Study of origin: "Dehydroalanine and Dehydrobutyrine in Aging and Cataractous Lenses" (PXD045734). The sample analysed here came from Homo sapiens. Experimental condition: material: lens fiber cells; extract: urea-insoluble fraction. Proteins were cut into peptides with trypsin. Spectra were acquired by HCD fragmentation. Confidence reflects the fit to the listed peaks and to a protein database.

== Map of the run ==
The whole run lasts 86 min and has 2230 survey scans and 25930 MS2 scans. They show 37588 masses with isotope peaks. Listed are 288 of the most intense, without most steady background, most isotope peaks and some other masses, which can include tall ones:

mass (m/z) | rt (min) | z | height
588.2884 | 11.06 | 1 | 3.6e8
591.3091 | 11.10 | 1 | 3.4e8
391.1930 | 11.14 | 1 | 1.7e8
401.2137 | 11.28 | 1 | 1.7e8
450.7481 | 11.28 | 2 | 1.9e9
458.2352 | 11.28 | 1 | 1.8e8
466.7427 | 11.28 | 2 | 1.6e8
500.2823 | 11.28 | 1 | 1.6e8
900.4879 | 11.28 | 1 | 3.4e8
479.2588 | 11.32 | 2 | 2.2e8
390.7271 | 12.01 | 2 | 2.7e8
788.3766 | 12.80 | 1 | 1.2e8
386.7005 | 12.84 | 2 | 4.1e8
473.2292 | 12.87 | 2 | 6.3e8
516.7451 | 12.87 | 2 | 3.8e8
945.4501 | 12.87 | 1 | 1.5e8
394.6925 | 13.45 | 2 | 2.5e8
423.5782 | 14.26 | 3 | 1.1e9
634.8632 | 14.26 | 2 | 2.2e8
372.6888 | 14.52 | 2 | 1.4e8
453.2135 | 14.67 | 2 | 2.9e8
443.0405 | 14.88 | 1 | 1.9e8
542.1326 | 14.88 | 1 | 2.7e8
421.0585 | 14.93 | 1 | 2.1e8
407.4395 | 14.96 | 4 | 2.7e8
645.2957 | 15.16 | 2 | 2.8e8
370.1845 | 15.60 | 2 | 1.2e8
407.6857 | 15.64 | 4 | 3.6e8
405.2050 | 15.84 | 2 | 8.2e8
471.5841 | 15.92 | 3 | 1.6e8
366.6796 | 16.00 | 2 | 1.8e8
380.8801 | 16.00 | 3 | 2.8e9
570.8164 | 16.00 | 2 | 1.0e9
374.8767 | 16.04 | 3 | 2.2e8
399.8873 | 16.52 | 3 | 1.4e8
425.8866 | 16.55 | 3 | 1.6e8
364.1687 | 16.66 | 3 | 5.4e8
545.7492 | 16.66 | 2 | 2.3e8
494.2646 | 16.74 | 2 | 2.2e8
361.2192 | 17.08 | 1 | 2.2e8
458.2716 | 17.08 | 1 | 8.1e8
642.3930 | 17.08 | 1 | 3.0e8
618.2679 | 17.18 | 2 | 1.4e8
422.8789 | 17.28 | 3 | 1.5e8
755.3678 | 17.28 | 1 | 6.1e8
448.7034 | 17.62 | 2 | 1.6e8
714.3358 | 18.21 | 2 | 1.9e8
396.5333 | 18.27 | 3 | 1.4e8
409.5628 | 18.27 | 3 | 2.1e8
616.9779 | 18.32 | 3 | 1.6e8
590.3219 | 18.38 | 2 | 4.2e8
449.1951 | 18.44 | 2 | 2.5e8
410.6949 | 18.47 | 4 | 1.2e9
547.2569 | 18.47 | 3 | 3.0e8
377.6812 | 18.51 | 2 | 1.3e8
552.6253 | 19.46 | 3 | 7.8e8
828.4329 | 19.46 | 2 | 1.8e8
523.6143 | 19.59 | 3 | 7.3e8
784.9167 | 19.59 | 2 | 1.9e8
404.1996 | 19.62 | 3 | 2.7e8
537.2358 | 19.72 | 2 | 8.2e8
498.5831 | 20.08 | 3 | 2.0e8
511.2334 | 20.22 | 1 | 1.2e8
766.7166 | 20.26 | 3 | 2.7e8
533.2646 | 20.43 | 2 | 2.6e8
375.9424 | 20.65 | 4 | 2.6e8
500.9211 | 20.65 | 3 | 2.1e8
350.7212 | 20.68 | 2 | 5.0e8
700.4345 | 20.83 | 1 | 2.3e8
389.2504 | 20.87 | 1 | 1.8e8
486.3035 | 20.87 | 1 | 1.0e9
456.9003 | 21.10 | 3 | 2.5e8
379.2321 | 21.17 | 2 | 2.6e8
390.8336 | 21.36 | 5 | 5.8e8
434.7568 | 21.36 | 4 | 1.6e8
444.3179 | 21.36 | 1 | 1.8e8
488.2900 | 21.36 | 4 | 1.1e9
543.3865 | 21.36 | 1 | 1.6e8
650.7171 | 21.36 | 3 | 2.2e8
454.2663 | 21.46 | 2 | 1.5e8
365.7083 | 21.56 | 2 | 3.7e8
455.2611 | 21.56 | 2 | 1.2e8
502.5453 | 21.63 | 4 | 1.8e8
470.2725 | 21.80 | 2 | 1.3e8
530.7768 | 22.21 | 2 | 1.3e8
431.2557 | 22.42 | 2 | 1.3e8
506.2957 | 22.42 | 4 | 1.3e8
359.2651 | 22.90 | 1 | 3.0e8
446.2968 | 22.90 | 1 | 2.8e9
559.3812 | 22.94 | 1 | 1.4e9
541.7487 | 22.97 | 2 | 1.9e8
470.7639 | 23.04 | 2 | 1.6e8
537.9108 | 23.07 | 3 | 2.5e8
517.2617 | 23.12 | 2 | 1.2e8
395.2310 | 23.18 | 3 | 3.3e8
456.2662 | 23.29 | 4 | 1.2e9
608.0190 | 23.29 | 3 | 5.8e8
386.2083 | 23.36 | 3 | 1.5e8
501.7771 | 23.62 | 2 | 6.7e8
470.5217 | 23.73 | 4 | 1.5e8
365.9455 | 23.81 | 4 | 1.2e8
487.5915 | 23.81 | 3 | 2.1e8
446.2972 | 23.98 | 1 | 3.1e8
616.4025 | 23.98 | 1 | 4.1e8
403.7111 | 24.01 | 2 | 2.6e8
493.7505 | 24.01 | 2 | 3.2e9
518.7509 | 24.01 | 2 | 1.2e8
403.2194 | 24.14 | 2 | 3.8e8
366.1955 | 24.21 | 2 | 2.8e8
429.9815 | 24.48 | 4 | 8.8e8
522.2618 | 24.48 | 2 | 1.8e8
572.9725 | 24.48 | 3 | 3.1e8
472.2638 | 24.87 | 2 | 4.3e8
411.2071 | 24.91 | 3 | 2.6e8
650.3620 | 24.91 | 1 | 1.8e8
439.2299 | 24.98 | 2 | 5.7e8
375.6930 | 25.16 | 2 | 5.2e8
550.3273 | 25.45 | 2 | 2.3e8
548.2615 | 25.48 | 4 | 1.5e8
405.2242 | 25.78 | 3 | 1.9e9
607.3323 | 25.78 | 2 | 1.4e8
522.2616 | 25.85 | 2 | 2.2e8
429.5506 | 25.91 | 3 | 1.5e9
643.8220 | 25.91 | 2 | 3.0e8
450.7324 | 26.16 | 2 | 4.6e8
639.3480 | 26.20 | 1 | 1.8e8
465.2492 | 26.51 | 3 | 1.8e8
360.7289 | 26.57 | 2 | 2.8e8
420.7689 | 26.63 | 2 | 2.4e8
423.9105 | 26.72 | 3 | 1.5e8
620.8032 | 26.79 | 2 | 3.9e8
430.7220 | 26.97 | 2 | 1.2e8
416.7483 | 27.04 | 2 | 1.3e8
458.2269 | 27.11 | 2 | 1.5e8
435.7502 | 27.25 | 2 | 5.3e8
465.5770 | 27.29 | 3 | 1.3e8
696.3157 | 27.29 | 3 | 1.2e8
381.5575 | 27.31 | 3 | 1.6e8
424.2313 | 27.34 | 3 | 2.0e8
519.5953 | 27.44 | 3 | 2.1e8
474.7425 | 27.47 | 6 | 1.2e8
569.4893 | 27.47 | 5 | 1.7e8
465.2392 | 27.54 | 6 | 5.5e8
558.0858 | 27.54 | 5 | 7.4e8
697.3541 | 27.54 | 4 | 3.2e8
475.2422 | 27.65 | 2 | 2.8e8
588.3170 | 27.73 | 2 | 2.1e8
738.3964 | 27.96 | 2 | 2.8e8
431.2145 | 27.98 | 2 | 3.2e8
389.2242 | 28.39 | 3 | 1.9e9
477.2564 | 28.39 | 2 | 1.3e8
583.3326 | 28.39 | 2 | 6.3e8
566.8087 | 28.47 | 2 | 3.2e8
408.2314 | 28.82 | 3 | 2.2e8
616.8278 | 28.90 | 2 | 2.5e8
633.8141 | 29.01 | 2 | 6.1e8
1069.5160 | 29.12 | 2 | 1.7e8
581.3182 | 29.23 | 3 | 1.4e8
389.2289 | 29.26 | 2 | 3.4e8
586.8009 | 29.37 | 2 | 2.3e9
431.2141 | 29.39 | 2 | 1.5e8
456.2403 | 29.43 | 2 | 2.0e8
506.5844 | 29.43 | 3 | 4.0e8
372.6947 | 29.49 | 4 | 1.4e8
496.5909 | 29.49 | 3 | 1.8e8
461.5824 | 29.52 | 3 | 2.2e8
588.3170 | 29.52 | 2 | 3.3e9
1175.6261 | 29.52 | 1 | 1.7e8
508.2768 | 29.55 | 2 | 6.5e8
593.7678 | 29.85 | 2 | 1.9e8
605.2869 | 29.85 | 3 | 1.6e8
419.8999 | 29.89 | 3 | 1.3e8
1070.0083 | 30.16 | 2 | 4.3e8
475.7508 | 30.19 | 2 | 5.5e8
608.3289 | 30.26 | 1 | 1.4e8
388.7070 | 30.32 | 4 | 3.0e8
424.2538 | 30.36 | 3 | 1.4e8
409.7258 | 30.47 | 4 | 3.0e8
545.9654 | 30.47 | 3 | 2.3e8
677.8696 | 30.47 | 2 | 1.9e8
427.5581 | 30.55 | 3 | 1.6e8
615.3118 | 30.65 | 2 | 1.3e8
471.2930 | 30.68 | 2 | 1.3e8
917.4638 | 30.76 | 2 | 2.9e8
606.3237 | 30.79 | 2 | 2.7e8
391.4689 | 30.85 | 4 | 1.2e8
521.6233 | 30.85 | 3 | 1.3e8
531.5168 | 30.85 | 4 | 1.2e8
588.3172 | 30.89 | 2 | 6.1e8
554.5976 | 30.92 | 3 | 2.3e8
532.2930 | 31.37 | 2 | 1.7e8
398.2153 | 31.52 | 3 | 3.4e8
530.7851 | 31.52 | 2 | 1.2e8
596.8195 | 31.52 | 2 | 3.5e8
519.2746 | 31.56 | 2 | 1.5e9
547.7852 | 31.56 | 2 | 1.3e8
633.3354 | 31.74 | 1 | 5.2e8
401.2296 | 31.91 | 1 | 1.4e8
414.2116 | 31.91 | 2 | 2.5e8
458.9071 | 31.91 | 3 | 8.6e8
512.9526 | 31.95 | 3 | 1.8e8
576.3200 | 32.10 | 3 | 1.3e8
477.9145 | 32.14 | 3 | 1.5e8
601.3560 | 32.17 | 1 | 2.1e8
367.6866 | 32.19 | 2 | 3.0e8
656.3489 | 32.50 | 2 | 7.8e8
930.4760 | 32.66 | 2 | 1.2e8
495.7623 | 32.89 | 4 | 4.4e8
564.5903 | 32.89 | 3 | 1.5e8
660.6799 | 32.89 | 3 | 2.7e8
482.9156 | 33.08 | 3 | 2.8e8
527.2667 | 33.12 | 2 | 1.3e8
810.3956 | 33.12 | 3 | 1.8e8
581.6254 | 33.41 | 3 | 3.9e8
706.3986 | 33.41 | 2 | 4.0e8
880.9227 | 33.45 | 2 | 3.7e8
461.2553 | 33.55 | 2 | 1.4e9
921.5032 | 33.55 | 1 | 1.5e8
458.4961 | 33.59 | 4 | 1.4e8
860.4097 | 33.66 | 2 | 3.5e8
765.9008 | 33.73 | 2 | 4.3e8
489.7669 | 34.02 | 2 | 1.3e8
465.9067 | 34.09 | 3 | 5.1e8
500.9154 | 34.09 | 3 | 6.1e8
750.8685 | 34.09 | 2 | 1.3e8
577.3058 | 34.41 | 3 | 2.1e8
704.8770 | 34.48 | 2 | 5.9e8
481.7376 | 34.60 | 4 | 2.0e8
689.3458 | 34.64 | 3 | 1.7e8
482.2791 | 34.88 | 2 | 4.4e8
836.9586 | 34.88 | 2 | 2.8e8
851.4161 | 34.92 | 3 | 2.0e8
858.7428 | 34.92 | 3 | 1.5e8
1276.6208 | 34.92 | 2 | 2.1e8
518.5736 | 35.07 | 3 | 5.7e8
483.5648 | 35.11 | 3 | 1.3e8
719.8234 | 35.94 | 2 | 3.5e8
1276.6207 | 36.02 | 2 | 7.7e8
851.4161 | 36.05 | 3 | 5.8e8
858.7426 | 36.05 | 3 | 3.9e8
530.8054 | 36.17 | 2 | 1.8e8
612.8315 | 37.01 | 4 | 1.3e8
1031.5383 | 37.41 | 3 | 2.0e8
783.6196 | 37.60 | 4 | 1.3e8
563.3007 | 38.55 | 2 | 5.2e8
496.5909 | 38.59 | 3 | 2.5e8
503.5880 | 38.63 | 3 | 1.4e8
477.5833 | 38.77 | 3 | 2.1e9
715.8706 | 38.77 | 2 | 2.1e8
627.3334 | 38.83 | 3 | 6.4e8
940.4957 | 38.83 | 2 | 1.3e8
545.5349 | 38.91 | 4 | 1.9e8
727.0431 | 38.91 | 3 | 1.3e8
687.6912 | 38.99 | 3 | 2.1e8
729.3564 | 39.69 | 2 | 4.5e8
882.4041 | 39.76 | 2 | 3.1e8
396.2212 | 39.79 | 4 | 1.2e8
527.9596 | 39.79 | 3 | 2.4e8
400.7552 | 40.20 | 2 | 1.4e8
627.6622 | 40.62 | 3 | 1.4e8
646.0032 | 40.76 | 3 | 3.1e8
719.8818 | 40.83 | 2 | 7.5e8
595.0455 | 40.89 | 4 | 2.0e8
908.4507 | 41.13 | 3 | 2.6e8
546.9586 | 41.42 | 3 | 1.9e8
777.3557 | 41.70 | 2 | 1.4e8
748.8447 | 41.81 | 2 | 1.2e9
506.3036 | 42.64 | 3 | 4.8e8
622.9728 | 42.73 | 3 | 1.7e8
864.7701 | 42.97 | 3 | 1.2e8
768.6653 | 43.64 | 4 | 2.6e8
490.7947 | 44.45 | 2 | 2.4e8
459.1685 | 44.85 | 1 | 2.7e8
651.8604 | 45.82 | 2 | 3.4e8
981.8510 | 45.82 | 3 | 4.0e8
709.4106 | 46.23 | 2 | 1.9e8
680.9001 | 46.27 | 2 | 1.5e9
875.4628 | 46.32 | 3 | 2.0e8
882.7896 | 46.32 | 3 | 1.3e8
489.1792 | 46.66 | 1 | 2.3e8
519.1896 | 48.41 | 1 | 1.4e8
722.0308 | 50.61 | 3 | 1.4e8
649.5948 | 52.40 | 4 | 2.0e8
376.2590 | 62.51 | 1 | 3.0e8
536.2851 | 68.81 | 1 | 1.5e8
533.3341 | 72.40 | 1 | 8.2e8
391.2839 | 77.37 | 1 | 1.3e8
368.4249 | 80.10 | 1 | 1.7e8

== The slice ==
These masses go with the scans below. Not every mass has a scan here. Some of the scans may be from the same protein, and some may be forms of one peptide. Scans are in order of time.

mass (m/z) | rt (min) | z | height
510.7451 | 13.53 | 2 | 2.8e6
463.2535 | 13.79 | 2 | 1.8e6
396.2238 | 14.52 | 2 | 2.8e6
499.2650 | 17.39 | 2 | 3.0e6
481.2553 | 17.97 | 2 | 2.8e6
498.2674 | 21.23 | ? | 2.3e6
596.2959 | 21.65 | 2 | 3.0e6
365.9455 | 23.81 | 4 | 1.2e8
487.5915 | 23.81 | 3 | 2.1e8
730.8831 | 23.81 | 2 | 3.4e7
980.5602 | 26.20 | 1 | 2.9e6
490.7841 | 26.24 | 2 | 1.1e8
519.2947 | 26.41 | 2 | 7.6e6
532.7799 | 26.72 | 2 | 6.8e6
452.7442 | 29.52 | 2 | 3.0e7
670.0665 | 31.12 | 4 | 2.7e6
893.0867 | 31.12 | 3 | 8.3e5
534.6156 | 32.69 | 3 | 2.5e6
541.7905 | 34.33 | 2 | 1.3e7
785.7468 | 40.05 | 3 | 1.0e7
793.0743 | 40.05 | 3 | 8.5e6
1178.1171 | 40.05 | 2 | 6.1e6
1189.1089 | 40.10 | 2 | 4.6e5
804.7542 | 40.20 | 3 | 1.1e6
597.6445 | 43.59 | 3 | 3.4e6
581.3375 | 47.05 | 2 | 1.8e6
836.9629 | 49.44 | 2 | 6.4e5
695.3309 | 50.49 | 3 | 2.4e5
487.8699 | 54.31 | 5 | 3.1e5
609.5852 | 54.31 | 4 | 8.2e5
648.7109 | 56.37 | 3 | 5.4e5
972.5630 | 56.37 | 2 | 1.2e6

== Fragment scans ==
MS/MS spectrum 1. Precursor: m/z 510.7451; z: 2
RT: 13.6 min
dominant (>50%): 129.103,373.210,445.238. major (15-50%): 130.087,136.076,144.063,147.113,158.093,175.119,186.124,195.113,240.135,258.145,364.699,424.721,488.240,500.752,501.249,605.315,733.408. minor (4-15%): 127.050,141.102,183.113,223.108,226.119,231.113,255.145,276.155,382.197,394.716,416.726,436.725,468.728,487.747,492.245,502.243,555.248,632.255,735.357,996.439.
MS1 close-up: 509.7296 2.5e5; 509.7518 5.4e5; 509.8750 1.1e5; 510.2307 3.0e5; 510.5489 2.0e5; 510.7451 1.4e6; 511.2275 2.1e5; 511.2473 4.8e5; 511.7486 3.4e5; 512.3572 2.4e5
What each peak is: y1-H2O = 129.103; y1 = 147.113; y1-NH3 = 130.087; y2-H2O = 258.145; y7²⁺ = 424.721; y5 = 605.315; y6 = 733.408; y2 = 276.155; b5 = 632.255
ID: (cam)-DDKDTIEK
Certainty: 80%
Not ruled out: D(cam)DKDTIEK 5%
Source protein: Ras-related C3 botulinum toxin substrate 1 (RAC1, P63000) (or a close relative)

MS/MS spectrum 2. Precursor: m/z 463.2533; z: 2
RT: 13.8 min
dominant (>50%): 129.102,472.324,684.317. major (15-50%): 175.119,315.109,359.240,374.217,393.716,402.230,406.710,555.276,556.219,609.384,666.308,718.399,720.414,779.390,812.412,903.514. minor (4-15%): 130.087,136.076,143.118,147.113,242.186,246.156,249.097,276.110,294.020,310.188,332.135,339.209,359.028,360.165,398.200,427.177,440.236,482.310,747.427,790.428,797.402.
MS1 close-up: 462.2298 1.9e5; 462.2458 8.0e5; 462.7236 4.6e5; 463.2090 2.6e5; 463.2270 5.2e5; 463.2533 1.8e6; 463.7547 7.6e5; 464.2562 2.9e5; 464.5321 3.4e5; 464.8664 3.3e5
What each peak is: y6 = 684.317; y1-H2O = 129.102; y6-H2O = 666.308; b7 = 779.390; y7 = 797.402; y1 = 147.113; y1-NH3 = 130.087; imm Y = 136.076; b2 = 242.186
ID: KLSASYEK
Certainty: 50%
Not ruled out: none in contention

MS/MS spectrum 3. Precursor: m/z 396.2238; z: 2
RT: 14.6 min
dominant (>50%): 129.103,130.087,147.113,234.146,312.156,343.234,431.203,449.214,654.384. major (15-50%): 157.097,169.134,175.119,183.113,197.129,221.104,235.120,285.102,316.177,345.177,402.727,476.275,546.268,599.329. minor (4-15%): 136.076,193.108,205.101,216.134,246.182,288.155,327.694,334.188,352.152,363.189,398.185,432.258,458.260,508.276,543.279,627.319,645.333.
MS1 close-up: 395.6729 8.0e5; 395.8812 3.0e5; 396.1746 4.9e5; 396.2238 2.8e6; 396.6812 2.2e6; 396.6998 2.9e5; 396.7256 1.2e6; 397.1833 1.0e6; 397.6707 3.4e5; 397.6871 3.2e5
What each peak is: y3 = 343.234; y1 = 147.113; y1-H2O = 129.103; b4 = 449.214; y1-NH3 = 130.087; int. PVD = 312.156; b4-H2O = 431.203; y6 = 654.384; int. PV-CO = 169.134; b2 = 235.120; b3-H2O = 316.177; b5 = 546.268; int. PV = 197.129; y4 = 458.260; b6-H2O = 627.319; b3 = 334.188; y2 = 246.182; b6 = 645.333; y6²⁺ = 327.694; int. PVDPV = 508.276
ID: HPVDPVK
Certainty: 99%
Not ruled out: none in contention
Source protein: Splicing regulator ARVCF (ARVCF, O00192)

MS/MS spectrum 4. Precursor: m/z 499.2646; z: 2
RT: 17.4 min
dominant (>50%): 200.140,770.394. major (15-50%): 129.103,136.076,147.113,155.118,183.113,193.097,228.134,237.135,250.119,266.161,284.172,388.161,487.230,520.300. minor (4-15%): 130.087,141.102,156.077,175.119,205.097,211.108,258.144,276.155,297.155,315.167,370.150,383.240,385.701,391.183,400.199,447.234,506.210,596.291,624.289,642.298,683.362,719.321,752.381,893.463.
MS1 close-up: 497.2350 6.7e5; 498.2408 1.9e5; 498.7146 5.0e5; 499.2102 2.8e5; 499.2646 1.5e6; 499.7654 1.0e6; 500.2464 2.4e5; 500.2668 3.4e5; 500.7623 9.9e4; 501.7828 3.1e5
What each peak is: a2 = 200.140; y6 = 770.394; y2 = 284.172; int. SYH = 388.161; y1-H2O = 129.103; imm Y = 136.076; y2-H2O = 266.161; int. SYHV = 487.230; b2 = 228.134; y1 = 147.113; int. HV = 237.135; y4 = 520.300; y5 = 683.362; y1-NH3 = 130.087; y3 = 383.240; y6²⁺ = 385.701; b3-H2O = 297.155; b2-NH3 = 211.108; int. SYH-H2O = 370.150; y6-H2O = 752.381; int. YHV = 400.199; b3 = 315.167
ID: NLSYHVHK
Certainty: 99%
Not ruled out: none in contention
Source protein: Splicing regulator ARVCF (ARVCF, O00192)

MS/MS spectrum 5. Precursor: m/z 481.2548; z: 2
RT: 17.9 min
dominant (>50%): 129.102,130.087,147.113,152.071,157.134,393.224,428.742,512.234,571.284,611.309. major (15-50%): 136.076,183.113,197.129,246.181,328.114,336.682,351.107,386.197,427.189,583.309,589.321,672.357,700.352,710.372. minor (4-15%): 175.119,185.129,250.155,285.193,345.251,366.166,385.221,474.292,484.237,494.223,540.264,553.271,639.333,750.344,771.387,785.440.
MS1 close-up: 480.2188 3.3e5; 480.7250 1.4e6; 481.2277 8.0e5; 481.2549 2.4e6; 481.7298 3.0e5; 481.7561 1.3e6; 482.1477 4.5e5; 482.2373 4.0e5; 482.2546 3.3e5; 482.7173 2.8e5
What each peak is: y1 = 147.113; y1-NH3 = 130.087; y1-H2O = 129.102; y2 = 246.181; y5 = 589.321; y4 = 474.292; y3 = 345.251
ID: (cam)-ALMDEVVK
Certainty: 50%
Not ruled out: ALM(cam)DEVVK 25%
Source protein: Phosphoglycerate kinase 1 (PGK1, P00558), if the peptide is right

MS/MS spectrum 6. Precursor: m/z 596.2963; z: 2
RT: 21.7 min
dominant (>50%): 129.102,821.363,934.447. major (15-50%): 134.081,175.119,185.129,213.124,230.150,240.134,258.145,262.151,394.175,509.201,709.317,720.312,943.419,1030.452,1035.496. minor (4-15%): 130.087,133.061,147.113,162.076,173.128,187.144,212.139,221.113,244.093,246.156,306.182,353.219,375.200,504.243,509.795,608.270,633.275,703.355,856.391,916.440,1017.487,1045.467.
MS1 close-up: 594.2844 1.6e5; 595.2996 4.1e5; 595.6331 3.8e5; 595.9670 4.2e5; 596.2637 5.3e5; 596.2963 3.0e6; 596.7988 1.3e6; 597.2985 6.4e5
What each peak is: none made
ID: none found

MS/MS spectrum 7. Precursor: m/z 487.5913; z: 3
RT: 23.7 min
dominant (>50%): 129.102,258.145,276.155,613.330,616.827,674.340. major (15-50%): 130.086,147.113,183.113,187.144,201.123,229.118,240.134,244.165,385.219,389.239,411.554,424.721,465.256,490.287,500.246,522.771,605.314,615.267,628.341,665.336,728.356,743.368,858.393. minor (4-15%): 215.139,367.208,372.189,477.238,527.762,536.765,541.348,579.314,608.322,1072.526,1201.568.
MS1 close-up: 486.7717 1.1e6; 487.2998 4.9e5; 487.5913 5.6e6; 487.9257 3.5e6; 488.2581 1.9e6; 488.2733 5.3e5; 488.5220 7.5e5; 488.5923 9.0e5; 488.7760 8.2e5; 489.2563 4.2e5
What each peak is: y11²⁺ = 674.340; y1-H2O = 129.102; y10²⁺ = 616.827; b5 = 613.330; y2-H2O = 258.145; y2 = 276.155; y5 = 605.314; y1 = 147.113; y1-NH3 = 130.086; y7²⁺ = 424.721; int. DLRD = 500.246; int. DLR = 385.219; y4 = 490.287; a2 = 201.123; b2 = 229.118; y10³⁺ = 411.554; int. TI-CO = 187.144; b6 = 728.356; y11-H2O²⁺ = 665.336; y3 = 389.239; y6²⁺ = 367.208; b9-H2O²⁺ = 527.762; b9 = 1072.526; b9²⁺ = 536.765; b8-H2O²⁺ = 477.238; int. TI = 215.139
ID: LDLRDDKDTIEK
Certainty: 99%
Not ruled out: none in contention
Source protein: Ras-related C3 botulinum toxin substrate 1 (RAC1, P63000) (or a close relative)

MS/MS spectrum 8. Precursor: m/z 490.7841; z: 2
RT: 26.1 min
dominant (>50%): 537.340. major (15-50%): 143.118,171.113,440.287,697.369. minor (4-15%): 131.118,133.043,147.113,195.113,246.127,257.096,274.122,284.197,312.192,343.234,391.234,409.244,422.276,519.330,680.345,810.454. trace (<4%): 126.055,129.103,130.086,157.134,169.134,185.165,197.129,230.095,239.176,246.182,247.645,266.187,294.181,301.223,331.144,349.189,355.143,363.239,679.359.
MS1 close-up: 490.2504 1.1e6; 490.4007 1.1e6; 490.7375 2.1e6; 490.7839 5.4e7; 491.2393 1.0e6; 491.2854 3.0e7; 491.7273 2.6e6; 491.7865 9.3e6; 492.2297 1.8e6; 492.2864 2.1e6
What each peak is: y5 = 537.340; y4 = 440.287; a2 = 143.118; b2 = 171.113; y6 = 697.369; y7 = 810.454; y3 = 343.234; int. LC(cam) = 274.122; b3 = 284.197; int. LC(cam)-CO = 246.127; y1 = 147.113; imm C(cam) = 133.043; int. PP = 195.113; y6-NH3 = 680.345; int. PPPV = 391.234; y4-H2O = 422.276; y6²⁺ = 349.189; int. C(cam)PP = 355.143; int. PPV = 294.181; y1-H2O = 129.103; int. PV = 197.129; int. PV-CO = 169.134; y1-NH3 = 130.086; y2 = 246.182; b3-H2O = 266.187
ID: AVLC(cam)PPPVK
Certainty: 99%
Not ruled out: none in contention
Source protein: Ras-related C3 botulinum toxin substrate 1 (RAC1, P63000) (or a close relative)

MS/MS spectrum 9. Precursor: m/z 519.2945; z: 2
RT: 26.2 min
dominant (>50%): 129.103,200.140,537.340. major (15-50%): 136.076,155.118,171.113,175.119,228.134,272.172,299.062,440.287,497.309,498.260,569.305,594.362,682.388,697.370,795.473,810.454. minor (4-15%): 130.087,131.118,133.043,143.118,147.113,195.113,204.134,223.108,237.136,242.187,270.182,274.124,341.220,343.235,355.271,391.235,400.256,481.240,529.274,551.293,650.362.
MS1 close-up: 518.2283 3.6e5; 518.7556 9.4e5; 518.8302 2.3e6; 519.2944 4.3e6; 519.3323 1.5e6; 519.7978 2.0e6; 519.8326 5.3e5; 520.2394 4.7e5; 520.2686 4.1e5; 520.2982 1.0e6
Against scan 8, this peptide measures about 57.02 Da heavier. The peaks in common include scan 8's y1, y3, y4, y5, y6 and y7. Moved by the same mass: scan 8's b2 to 228.134, b3 to 341.220.
What each peak is: y5 = 537.340; a2 = 200.140; y1-H2O = 129.103; y4 = 440.287; b2 = 228.134; y7 = 810.454; y6 = 697.370; y3 = 343.235; int. LC(cam) = 274.124; y1 = 147.113; int. PPPV = 391.235; y1-NH3 = 130.087; int. PP = 195.113; b3 = 341.220; imm C(cam) = 133.043
ID: (cam)-AVLC(cam)PPPVK
Certainty: 70%
Not ruled out: none in contention
Source protein: Ras-related C3 botulinum toxin substrate 1 (RAC1, P63000) (or a close relative), if the peptide is right

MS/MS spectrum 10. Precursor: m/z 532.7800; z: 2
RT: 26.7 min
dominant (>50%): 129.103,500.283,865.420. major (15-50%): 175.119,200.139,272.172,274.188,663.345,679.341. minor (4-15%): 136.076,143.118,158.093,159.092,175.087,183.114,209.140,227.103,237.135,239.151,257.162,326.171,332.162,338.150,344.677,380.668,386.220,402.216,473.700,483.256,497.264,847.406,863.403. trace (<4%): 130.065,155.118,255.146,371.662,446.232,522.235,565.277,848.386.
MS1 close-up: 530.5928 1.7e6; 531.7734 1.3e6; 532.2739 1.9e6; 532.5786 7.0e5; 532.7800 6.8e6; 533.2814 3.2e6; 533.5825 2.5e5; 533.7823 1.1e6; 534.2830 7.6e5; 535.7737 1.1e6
What each peak is: y6 = 865.420; y4 = 500.283; y2 = 274.188; y5 = 663.345; y1 = 175.119; b2 = 200.139; y4-NH3 = 483.256; imm Y = 136.076; int. PE = 227.103; b3 = 402.216; imm W = 159.092; b2-NH3 = 183.114; y2-NH3 = 257.162; y1-NH3 = 158.093; int. PEV = 326.171; y7²⁺ = 497.264; y6-H2O = 847.406; y6-NH3 = 848.386; b4 = 565.277
ID: AKW(ox)YPEVR
Certainty: 75%
Not ruled out: none in contention
Source protein: Ras-related C3 botulinum toxin substrate 1 (RAC1, P63000) (or a close relative), if the peptide is right

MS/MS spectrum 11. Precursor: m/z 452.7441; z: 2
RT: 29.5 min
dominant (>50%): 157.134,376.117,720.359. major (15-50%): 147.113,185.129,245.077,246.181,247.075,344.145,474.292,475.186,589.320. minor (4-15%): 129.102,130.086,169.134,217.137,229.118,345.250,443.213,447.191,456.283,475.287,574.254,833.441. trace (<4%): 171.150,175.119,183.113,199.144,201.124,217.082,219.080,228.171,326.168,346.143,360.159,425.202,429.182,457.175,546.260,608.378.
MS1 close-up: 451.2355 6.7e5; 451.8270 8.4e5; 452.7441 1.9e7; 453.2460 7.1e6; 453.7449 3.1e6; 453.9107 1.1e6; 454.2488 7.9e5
What each peak is: a2 = 157.134; y6 = 720.359; int. MDE = 376.117; int. MDEV = 475.186; y5 = 589.320; y2 = 246.181; int. DEV = 344.145; b2 = 185.129; int. MD = 247.075; y4 = 474.292; int. DE = 245.077; y1 = 147.113; y3 = 345.250; y1-H2O = 129.102; y1-NH3 = 130.086; y7 = 833.441; int. EV = 229.118; int. DEVV = 443.213; y4-H2O = 456.283; int. MD-CO = 219.080; y2-H2O = 228.171; int. EV-CO = 201.124; int. VV-CO = 171.150; int. VV = 199.144; int. DE-CO = 217.082; int. LMD = 360.159
ID: ALMDEVVK
Certainty: 99%
Not ruled out: none in contention
Source protein: Phosphoglycerate kinase 1 (PGK1, P00558)

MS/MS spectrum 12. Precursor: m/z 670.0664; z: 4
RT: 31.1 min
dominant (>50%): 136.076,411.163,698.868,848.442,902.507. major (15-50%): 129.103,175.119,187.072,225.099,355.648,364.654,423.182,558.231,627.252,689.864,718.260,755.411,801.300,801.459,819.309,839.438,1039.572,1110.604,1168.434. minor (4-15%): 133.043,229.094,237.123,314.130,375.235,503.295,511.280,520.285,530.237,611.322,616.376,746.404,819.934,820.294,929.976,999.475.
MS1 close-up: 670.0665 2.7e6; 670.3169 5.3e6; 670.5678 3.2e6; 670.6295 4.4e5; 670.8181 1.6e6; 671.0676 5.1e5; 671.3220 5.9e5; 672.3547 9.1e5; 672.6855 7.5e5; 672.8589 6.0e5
What each peak is: imm Y = 136.076; y8 = 902.507; y13²⁺ = 698.868; y16²⁺ = 848.442; b4 = 411.163; y9 = 1039.572; y7 = 801.459; b7-H2O = 801.300; b5 = 558.231; b7 = 819.309; y14²⁺ = 755.411; y10 = 1110.604; y13-H2O²⁺ = 689.864; b6 = 718.260; b10 = 1168.434; y1 = 175.119; b2 = 225.099; y16-H2O²⁺ = 839.438; int. GE = 187.072; y3 = 375.235; y4 = 503.295; y9²⁺ = 520.285; y5 = 616.376; y9-H2O²⁺ = 511.280; y14-H2O²⁺ = 746.404; a5 = 530.237; y17²⁺ = 929.976; imm C(cam) = 133.043; y11-NH3²⁺ = 611.322; y15²⁺ = 819.934
ID: HSGEFC(cam)TYGELGTQAHTGQLQSIR
Certainty: 99%
Not ruled out: none in contention
Source protein: Beta-crystallin A2 (CRYBA2, P53672)

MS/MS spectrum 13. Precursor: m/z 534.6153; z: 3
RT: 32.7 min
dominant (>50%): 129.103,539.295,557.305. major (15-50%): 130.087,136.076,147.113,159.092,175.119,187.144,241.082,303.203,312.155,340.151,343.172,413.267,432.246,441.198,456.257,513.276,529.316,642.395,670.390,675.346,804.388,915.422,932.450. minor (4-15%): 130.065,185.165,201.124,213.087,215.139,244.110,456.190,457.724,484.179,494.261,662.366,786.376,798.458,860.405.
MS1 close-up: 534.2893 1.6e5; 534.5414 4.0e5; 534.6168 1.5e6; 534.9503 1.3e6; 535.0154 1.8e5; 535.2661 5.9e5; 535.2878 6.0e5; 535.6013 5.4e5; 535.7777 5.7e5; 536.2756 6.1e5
What each peak is: b5 = 557.305; b5-H2O = 539.295; y1-H2O = 129.103; y6 = 675.346; a6 = 642.395; b6 = 670.390; y7 = 804.388; y8-NH3 = 915.422; b3 = 343.172; y1 = 147.113; y3 = 303.203; imm W = 159.092; b4 = 456.257; int. IT-CO = 187.144; y1-NH3 = 130.087; y4 = 432.246; y8 = 932.450; int. GW = 244.110; y8-H2O²⁺ = 457.724; y7-H2O = 786.376; int. IT = 215.139
ID: RGEITIQEGWEGVK
Certainty: 99%
Not ruled out: none in contention
Source protein: Ras-related protein Rab-39B (RAB39B, Q96DA2)

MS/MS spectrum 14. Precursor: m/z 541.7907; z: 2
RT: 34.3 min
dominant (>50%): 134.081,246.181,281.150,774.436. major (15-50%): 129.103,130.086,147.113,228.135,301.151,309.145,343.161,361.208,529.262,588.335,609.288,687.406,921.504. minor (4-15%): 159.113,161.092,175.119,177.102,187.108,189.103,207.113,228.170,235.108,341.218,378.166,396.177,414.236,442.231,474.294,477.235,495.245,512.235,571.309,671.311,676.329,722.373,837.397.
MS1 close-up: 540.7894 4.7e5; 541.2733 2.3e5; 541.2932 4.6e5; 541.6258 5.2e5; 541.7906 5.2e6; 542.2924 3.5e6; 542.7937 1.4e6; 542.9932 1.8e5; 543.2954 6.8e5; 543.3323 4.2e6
What each peak is: y2 = 246.181; y1 = 147.113; y1-H2O = 129.103; y1-NH3 = 130.086; b5 = 609.288; y3 = 361.208; b7 = 837.397; y4 = 474.294; b6 = 722.373; y2-H2O = 228.170
ID: LTLDKLDVK, carrying a calcium ion in place of two protons (+37.947 Da) at an undetermined site
Certainty: 90%
Not ruled out: none in contention
Source protein: Phosphoglycerate kinase 1 (PGK1, P00558)

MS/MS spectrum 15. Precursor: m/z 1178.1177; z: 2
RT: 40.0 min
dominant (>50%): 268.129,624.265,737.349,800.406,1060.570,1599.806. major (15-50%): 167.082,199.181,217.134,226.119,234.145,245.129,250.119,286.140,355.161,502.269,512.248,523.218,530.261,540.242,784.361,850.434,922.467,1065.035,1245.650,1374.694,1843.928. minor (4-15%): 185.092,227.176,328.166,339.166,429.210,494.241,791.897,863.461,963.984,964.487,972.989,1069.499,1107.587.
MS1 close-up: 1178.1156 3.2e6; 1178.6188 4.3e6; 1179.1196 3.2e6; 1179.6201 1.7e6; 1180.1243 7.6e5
What each peak is: y9 = 1060.570; y14 = 1599.806; int. PST-H2O = 268.129; y14²⁺ = 800.406; y6 = 737.349; y5 = 624.265; y16 = 1843.928; y4 = 523.218; y11 = 1245.650; int. PST = 286.140; int. PQEGQ = 540.242; y19²⁺ = 1065.035; y16²⁺ = 922.467; int. PSTPF = 530.261; int. PS-H2O = 167.082; a2 = 199.181; y7 = 850.434; y12 = 1374.694; int. PQE = 355.161; int. PQ = 226.119; int. PF-CO = 217.134; int. PF = 245.129; y2 = 234.145; b2 = 227.176; y17-NH3²⁺ = 964.487; y17²⁺ = 972.989; int. PS = 185.092; y17-H2O²⁺ = 963.984; y14-NH3²⁺ = 791.897
ID: IIPSTPFPQEGQPLILTC(cam)ESK
Certainty: 99%
Not ruled out: none in contention
Source protein: Cell adhesion molecule 2 (CADM2, Q8N3J6)

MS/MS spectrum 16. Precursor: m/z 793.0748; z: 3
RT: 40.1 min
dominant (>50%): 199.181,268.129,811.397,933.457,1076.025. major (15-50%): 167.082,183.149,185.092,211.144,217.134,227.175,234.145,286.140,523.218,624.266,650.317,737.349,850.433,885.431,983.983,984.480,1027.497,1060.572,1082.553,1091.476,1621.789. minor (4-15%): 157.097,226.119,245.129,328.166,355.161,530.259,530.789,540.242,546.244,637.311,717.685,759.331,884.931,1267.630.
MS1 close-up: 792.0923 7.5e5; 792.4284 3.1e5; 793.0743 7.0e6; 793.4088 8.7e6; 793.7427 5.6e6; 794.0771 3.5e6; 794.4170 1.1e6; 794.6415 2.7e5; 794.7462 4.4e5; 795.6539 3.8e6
Against scan 15, the neutral mass is about 21.98 Da heavier. Recurring here: that scan's b2, y2, y4, y5, y6, y7 and y9. Shifted by that mass, divided by the ion's charge: scan 15's y14 to 1621.789, y14²⁺ to 811.397, y16²⁺ to 933.457, y17²⁺ to 983.983, y19²⁺ to 1076.025.
What each peak is: a2 = 199.181; y14²⁺ = 811.397; y16²⁺ = 933.457; y19²⁺ = 1076.025; int. PST-H2O = 268.129; y6 = 737.349; int. PS-H2O = 167.082; y7 = 850.433; y5 = 624.266; y9 = 1060.572; y17²⁺ 13C = 984.480; b2 = 227.175; y14 = 1621.789; y2 = 234.145; y18²⁺ = 1027.497; int. PS = 185.092; int. PST = 286.140; y17²⁺ = 983.983; y4 = 523.218; int. PF-CO = 217.134; y15²⁺ 13C = 885.431; int. IP = 211.144; int. IP-CO = 183.149; int. PS-CO = 157.097; y15²⁺ = 884.931; int. PQ = 226.119; int. PSTPF = 530.259; y9²⁺ = 530.789; y19³⁺ = 717.685; int. PF = 245.129
ID: IIPSTPFPQEGQPLILTC(cam)ESK and a sodium ion in place of a proton (+21.982 Da), position not fixed by the fragments
Certainty: 90%
Not ruled out: none in contention
Source protein: Cell adhesion molecule 2 (CADM2, Q8N3J6)

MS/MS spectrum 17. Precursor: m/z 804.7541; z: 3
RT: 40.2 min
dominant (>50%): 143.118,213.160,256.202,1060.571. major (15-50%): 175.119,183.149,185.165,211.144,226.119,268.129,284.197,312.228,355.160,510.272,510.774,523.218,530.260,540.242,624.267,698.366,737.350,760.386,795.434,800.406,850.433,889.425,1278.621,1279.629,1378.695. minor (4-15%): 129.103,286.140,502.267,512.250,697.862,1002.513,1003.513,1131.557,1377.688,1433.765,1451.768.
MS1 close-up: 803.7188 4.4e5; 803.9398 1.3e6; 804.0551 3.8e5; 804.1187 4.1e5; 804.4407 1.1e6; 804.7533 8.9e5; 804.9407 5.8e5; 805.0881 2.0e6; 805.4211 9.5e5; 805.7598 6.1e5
What each peak is: a1 = 143.118; a2 = 256.202; y9 = 1060.571; y6 = 737.350; y5 = 624.267; y7 = 850.433; int. PQ = 226.119; b2 = 284.197; int. PSTPF = 530.260; int. PQEGQ = 540.242; y4 = 523.218; int. PST-H2O = 268.129; int. IP = 211.144; b7-H2O = 795.434; int. PQE = 355.160; int. IP-CO = 183.149; y14²⁺ = 800.406; int. PST = 286.140; y1-H2O = 129.103
ID: (cam)-IIPSTPFPQEGQPLILTC(cam)ESK
Certainty: 35%
Not ruled out: none in contention
Source protein: Cell adhesion molecule 2 (CADM2, Q8N3J6), if the peptide is right

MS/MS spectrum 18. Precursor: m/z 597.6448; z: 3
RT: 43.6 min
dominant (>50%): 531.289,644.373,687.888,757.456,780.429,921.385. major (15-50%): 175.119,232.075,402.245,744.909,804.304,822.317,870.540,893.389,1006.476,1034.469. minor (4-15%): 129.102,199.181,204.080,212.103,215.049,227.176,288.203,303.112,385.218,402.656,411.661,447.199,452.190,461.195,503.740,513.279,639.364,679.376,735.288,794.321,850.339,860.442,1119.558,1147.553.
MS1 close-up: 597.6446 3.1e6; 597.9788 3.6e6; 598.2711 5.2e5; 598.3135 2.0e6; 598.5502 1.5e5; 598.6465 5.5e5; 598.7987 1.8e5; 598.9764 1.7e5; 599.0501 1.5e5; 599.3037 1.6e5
What each peak is: none made
ID: no confident match

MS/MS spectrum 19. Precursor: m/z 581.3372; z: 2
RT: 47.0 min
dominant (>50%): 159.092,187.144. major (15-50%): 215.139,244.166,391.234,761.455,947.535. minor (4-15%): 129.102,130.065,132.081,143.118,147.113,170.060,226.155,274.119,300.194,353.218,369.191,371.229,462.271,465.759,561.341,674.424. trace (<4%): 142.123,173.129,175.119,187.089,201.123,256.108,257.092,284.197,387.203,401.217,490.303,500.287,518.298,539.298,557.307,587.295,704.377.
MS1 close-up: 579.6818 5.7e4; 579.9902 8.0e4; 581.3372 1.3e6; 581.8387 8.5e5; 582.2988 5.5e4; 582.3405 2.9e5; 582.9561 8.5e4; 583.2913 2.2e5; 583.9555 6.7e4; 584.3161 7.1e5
What each peak is: a2 = 187.144; imm W = 159.092; y2 = 244.166; y8 = 947.535; y7 = 761.455; y3 = 391.234; b2 = 215.139; y4 = 462.271; y6 = 674.424; y5 = 561.341; int. SLVA = 371.229; y2-H2O = 226.155; y1-H2O = 129.102; y1 = 147.113; int. LWS-H2O = 369.191; int. SLV = 300.194; y8-NH3²⁺ = 465.759; int. WS = 274.119; b3 = 401.217; int. LWSL = 500.287; int. SL = 201.123; int. LVA = 284.197; int. WS-H2O = 256.108; int. LWS = 387.203; int. SL-CO = 173.129
ID: TLWSLVAFPK
Certainty: 99%
Not ruled out: none in contention
Source protein: Cullin-5 (CUL5, Q93034)

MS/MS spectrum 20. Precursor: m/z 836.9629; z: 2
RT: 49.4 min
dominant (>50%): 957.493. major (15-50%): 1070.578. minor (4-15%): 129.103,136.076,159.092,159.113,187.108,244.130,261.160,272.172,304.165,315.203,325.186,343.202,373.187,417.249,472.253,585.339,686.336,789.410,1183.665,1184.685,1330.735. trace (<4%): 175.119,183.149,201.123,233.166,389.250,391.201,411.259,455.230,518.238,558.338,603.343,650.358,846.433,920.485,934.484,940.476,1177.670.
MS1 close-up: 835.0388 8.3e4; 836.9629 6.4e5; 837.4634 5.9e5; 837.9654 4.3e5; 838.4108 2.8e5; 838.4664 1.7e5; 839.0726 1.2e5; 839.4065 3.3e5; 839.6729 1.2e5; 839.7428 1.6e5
What each peak is: y8 = 957.493; y9 = 1070.578; b12 = 1330.735; y10 = 1183.665; b3 = 244.130; b5-H2O = 472.253; b4-H2O = 325.186; int. GVF = 304.165; a4 = 315.203; y6 = 789.410; b2 = 187.108; b4 = 343.202; b6-H2O = 585.339; int. FL = 261.160; int. PAPYWA = 686.336; imm W = 159.092; a2 = 159.113; imm Y = 136.076; int. GVFL = 417.249; y2 = 272.172; y1 = 175.119; int. FL-CO = 233.166; y8-NH3 = 940.476; b6 = 603.343; int. APYW = 518.238
ID: SVGVFLLPAPYWAPR
Certainty: 99%
Not ruled out: none in contention
Source protein: Farnesyl pyrophosphate synthase (FDPS, P14324)

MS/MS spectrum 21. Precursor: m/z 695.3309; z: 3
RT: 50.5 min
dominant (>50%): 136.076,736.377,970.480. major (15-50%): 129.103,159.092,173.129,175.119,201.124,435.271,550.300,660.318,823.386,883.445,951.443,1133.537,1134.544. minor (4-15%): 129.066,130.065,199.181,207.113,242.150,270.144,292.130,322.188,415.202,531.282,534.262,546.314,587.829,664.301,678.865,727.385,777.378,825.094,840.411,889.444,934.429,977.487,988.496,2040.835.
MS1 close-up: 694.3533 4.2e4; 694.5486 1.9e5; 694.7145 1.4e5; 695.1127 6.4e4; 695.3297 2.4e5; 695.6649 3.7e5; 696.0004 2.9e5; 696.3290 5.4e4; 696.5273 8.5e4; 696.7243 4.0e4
What each peak is: imm Y = 136.076; y5 = 736.377; y7 = 970.480; y6 = 883.445; y4 = 550.300; y3 = 435.271; imm W = 159.092; b6 = 660.318; y8 13C = 1134.544; y8 = 1133.537; y1 = 175.119; b7 = 823.386; b8 = 951.443; int. SL = 201.124; int. SL-CO = 173.129; int. YQ = 292.130; y2 = 322.188; b3-H2O = 270.144; b5 = 531.282; int. WDL = 415.202; b8-NH3 = 934.429
ID: SSLKDEYQYSFWDLFR
Certainty: 98%
Not ruled out: none in contention
Source protein: Solute carrier family 2, facilitated glucose transporter member 12 (SLC2A12, Q8TD20)

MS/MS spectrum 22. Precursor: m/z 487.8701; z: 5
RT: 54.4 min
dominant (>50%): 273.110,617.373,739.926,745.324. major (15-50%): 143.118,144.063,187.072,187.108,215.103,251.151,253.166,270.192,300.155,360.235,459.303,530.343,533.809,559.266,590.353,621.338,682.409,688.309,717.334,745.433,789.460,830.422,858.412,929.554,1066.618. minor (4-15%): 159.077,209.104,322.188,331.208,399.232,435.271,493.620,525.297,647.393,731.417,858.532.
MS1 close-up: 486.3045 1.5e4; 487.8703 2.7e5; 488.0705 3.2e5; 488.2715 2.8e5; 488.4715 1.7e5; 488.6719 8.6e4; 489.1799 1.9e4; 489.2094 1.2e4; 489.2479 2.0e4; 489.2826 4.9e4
What each peak is: b6 = 745.324; y6 = 617.373; y14²⁺ = 739.926; y10²⁺ = 533.809; y4 = 459.303; y13²⁺ = 682.409; y9 = 929.554; y11²⁺ = 590.353; b4 = 559.266; y3 = 360.235; b7 = 858.412; y5 = 530.343; b5 = 688.309; b2-NH3 = 253.166; int. VD = 215.103; int. EGL = 300.155; int. EG = 187.072; a7 = 830.422; y10 = 1066.618; y7 = 745.433; b2 = 270.192; y15²⁺ = 789.460; a6 = 717.334; int. LH = 251.151; int. VD-CO = 187.108; y14-NH3²⁺ = 731.417; int. SA = 159.077; b3 = 399.232; int. HA = 209.104; y10-NH3²⁺ = 525.297; y14³⁺ = 493.620; int. ALLH = 435.271; int. LHA = 322.188
ID: LREC(cam)EGLVDALLHALQSAVGRK
Certainty: 99%
Not ruled out: none in contention
Source protein: Splicing regulator ARVCF (ARVCF, O00192)

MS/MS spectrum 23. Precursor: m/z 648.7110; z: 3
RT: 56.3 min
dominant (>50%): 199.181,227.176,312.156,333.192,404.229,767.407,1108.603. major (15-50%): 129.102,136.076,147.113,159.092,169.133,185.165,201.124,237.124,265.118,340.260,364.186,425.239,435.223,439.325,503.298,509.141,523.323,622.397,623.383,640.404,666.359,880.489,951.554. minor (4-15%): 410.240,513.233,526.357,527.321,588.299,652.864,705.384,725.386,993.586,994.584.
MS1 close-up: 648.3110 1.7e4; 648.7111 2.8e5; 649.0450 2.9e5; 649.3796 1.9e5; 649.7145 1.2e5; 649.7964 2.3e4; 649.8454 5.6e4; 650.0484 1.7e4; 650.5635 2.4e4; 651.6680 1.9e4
What each peak is: b2 = 227.176; a2 = 199.181; y9 = 1108.603; y6 = 767.407; y2 = 333.192; y3 = 404.229; int. PVD = 312.156; y7 = 880.489; y5 = 666.359; b3 = 340.260; y4 = 503.298; b6 = 640.404; int. TY = 265.118; b6-NH3 = 623.383; int. PVDI = 425.239; b6-H2O = 622.397; b4 = 439.325; imm W = 159.092; int. TYV = 364.186; y1-H2O = 129.102; int. TYVA = 435.223; b9 = 951.554; int. TY-CO = 237.124; imm Y = 136.076; y1 = 147.113; y11²⁺ = 652.864; y8 13C = 994.584; y8 = 993.586; b5 = 526.357
ID: LLIVSNPVDILTYVAWK
Certainty: 95%
Not ruled out: none in contention
Source protein: L-lactate dehydrogenase A chain (LDHA, P00338) (or a close relative)

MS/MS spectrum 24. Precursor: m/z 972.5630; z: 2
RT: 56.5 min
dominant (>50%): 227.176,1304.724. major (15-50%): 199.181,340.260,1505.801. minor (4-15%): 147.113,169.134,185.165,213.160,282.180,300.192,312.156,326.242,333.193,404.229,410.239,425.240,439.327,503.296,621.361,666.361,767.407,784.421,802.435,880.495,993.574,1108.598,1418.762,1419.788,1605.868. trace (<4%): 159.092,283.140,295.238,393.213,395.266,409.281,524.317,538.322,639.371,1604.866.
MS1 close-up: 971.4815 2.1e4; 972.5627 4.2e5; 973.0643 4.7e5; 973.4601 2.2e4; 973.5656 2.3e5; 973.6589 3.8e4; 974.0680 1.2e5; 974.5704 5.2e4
The same neutral mass as scan 23, in a different charge state and at about the same time. The peaks in common include scan 23's y2, y3, y4, y5, y6, y7, y8 and y9.
What each peak is: b2 = 227.176; y11 = 1304.724; b3 = 340.260; a2 = 199.181; y13 = 1505.801; y3 = 404.229; y5 = 666.361; y7 = 880.495; int. PVD = 312.156; y6 = 767.407; y4 = 503.296; y9 = 1108.598; y8 = 993.574; int. PVDI = 425.240; y2 = 333.193; int. IV = 213.160; y12 = 1418.762; int. IV-CO = 185.165; y1 = 147.113; b4 = 439.327; int. IVS-H2O = 282.180; int. IVS = 300.192; int. LIV = 326.242; int. PVDILT = 639.371; imm W = 159.092; int. PVDIL = 538.322; y14 = 1604.866
ID: LLIVSNPVDILTYVAWK
Certainty: 95%
Not ruled out: none in contention
Source protein: L-lactate dehydrogenase A chain (LDHA, P00338) (or a close relative)

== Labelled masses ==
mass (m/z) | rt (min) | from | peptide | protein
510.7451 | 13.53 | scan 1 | (cam)-DDKDTIEK (site uncertain) | RAC1 (or a close relative)
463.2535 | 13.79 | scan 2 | KLSASYEK (uncertain) | -
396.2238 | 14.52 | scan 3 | HPVDPVK | ARVCF
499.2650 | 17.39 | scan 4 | NLSYHVHK | ARVCF
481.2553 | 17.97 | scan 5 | (cam)-ALMDEVVK (only a guess) | PGK1, if the peptide is right
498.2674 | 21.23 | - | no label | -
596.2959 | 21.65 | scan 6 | no label | -
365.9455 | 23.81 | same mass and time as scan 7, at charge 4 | LDLRDDKDTIEK | RAC1 (or a close relative)
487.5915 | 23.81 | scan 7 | LDLRDDKDTIEK | RAC1 (or a close relative)
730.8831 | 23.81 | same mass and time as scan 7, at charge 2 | LDLRDDKDTIEK | RAC1 (or a close relative)
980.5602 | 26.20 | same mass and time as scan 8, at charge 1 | AVLC(cam)PPPVK | RAC1 (or a close relative)
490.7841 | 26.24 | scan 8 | AVLC(cam)PPPVK | RAC1 (or a close relative)
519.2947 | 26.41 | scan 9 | (cam)-AVLC(cam)PPPVK (uncertain) | RAC1 (or a close relative), if the peptide is right
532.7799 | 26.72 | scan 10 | AKW(ox)YPEVR (uncertain) | RAC1 (or a close relative), if the peptide is right
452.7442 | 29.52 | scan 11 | ALMDEVVK | PGK1
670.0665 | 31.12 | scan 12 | HSGEFC(cam)TYGELGTQAHTGQLQSIR | CRYBA2
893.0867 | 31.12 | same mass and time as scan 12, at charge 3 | HSGEFC(cam)TYGELGTQAHTGQLQSIR | CRYBA2
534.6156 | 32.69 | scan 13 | RGEITIQEGWEGVK | RAB39B
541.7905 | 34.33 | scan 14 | LTLDKLDVK and a calcium ion in place of two protons (+37.947 Da), position not fixed by the fragments | PGK1
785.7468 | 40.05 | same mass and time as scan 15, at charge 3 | IIPSTPFPQEGQPLILTC(cam)ESK | CADM2
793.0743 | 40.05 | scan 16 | IIPSTPFPQEGQPLILTC(cam)ESK with a sodium ion in place of a proton (+21.982 Da) (unlocalised) | CADM2
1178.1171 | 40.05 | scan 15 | IIPSTPFPQEGQPLILTC(cam)ESK | CADM2
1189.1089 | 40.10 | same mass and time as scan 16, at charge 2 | IIPSTPFPQEGQPLILTC(cam)ESK with a sodium ion in place of a proton (+21.982 Da) (unlocalised) | CADM2
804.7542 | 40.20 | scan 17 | (cam)-IIPSTPFPQEGQPLILTC(cam)ESK (only a guess) | CADM2, if the peptide is right
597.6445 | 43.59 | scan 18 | no label | -
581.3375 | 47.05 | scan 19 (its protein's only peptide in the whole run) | TLWSLVAFPK | CUL5 (rests on one peptide)
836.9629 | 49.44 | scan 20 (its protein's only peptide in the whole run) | SVGVFLLPAPYWAPR | FDPS (rests on one peptide)
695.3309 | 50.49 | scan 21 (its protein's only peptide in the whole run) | SSLKDEYQYSFWDLFR | SLC2A12 (rests on one peptide)
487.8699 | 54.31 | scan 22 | LREC(cam)EGLVDALLHALQSAVGRK | ARVCF
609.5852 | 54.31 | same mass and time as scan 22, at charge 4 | LREC(cam)EGLVDALLHALQSAVGRK | ARVCF
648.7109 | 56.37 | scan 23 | LLIVSNPVDILTYVAWK | LDHA (or a close relative)
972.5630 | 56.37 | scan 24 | LLIVSNPVDILTYVAWK | LDHA (or a close relative)

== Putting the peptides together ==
- Scans 1, 7 and 8: 3 peptides of Ras-related C3 botulinum toxin substrate 1 (RAC1, P63000). These scans cover residues 117-128 and 175-183 of its 192 residues. Each could also come from a close relative. Scans 9 and 10 may belong here too.
- Scans 3, 4 and 22: 3 peptides of Splicing regulator ARVCF (ARVCF, O00192). These scans cover residues 369-375, 540-561 and 577-584 of its 962 residues.
- Scans 11 and 14: 2 peptides of Phosphoglycerate kinase 1 (PGK1, P00558). These scans cover residues 7-15 and 354-361 of its 417 residues. Scan 5 may belong here too.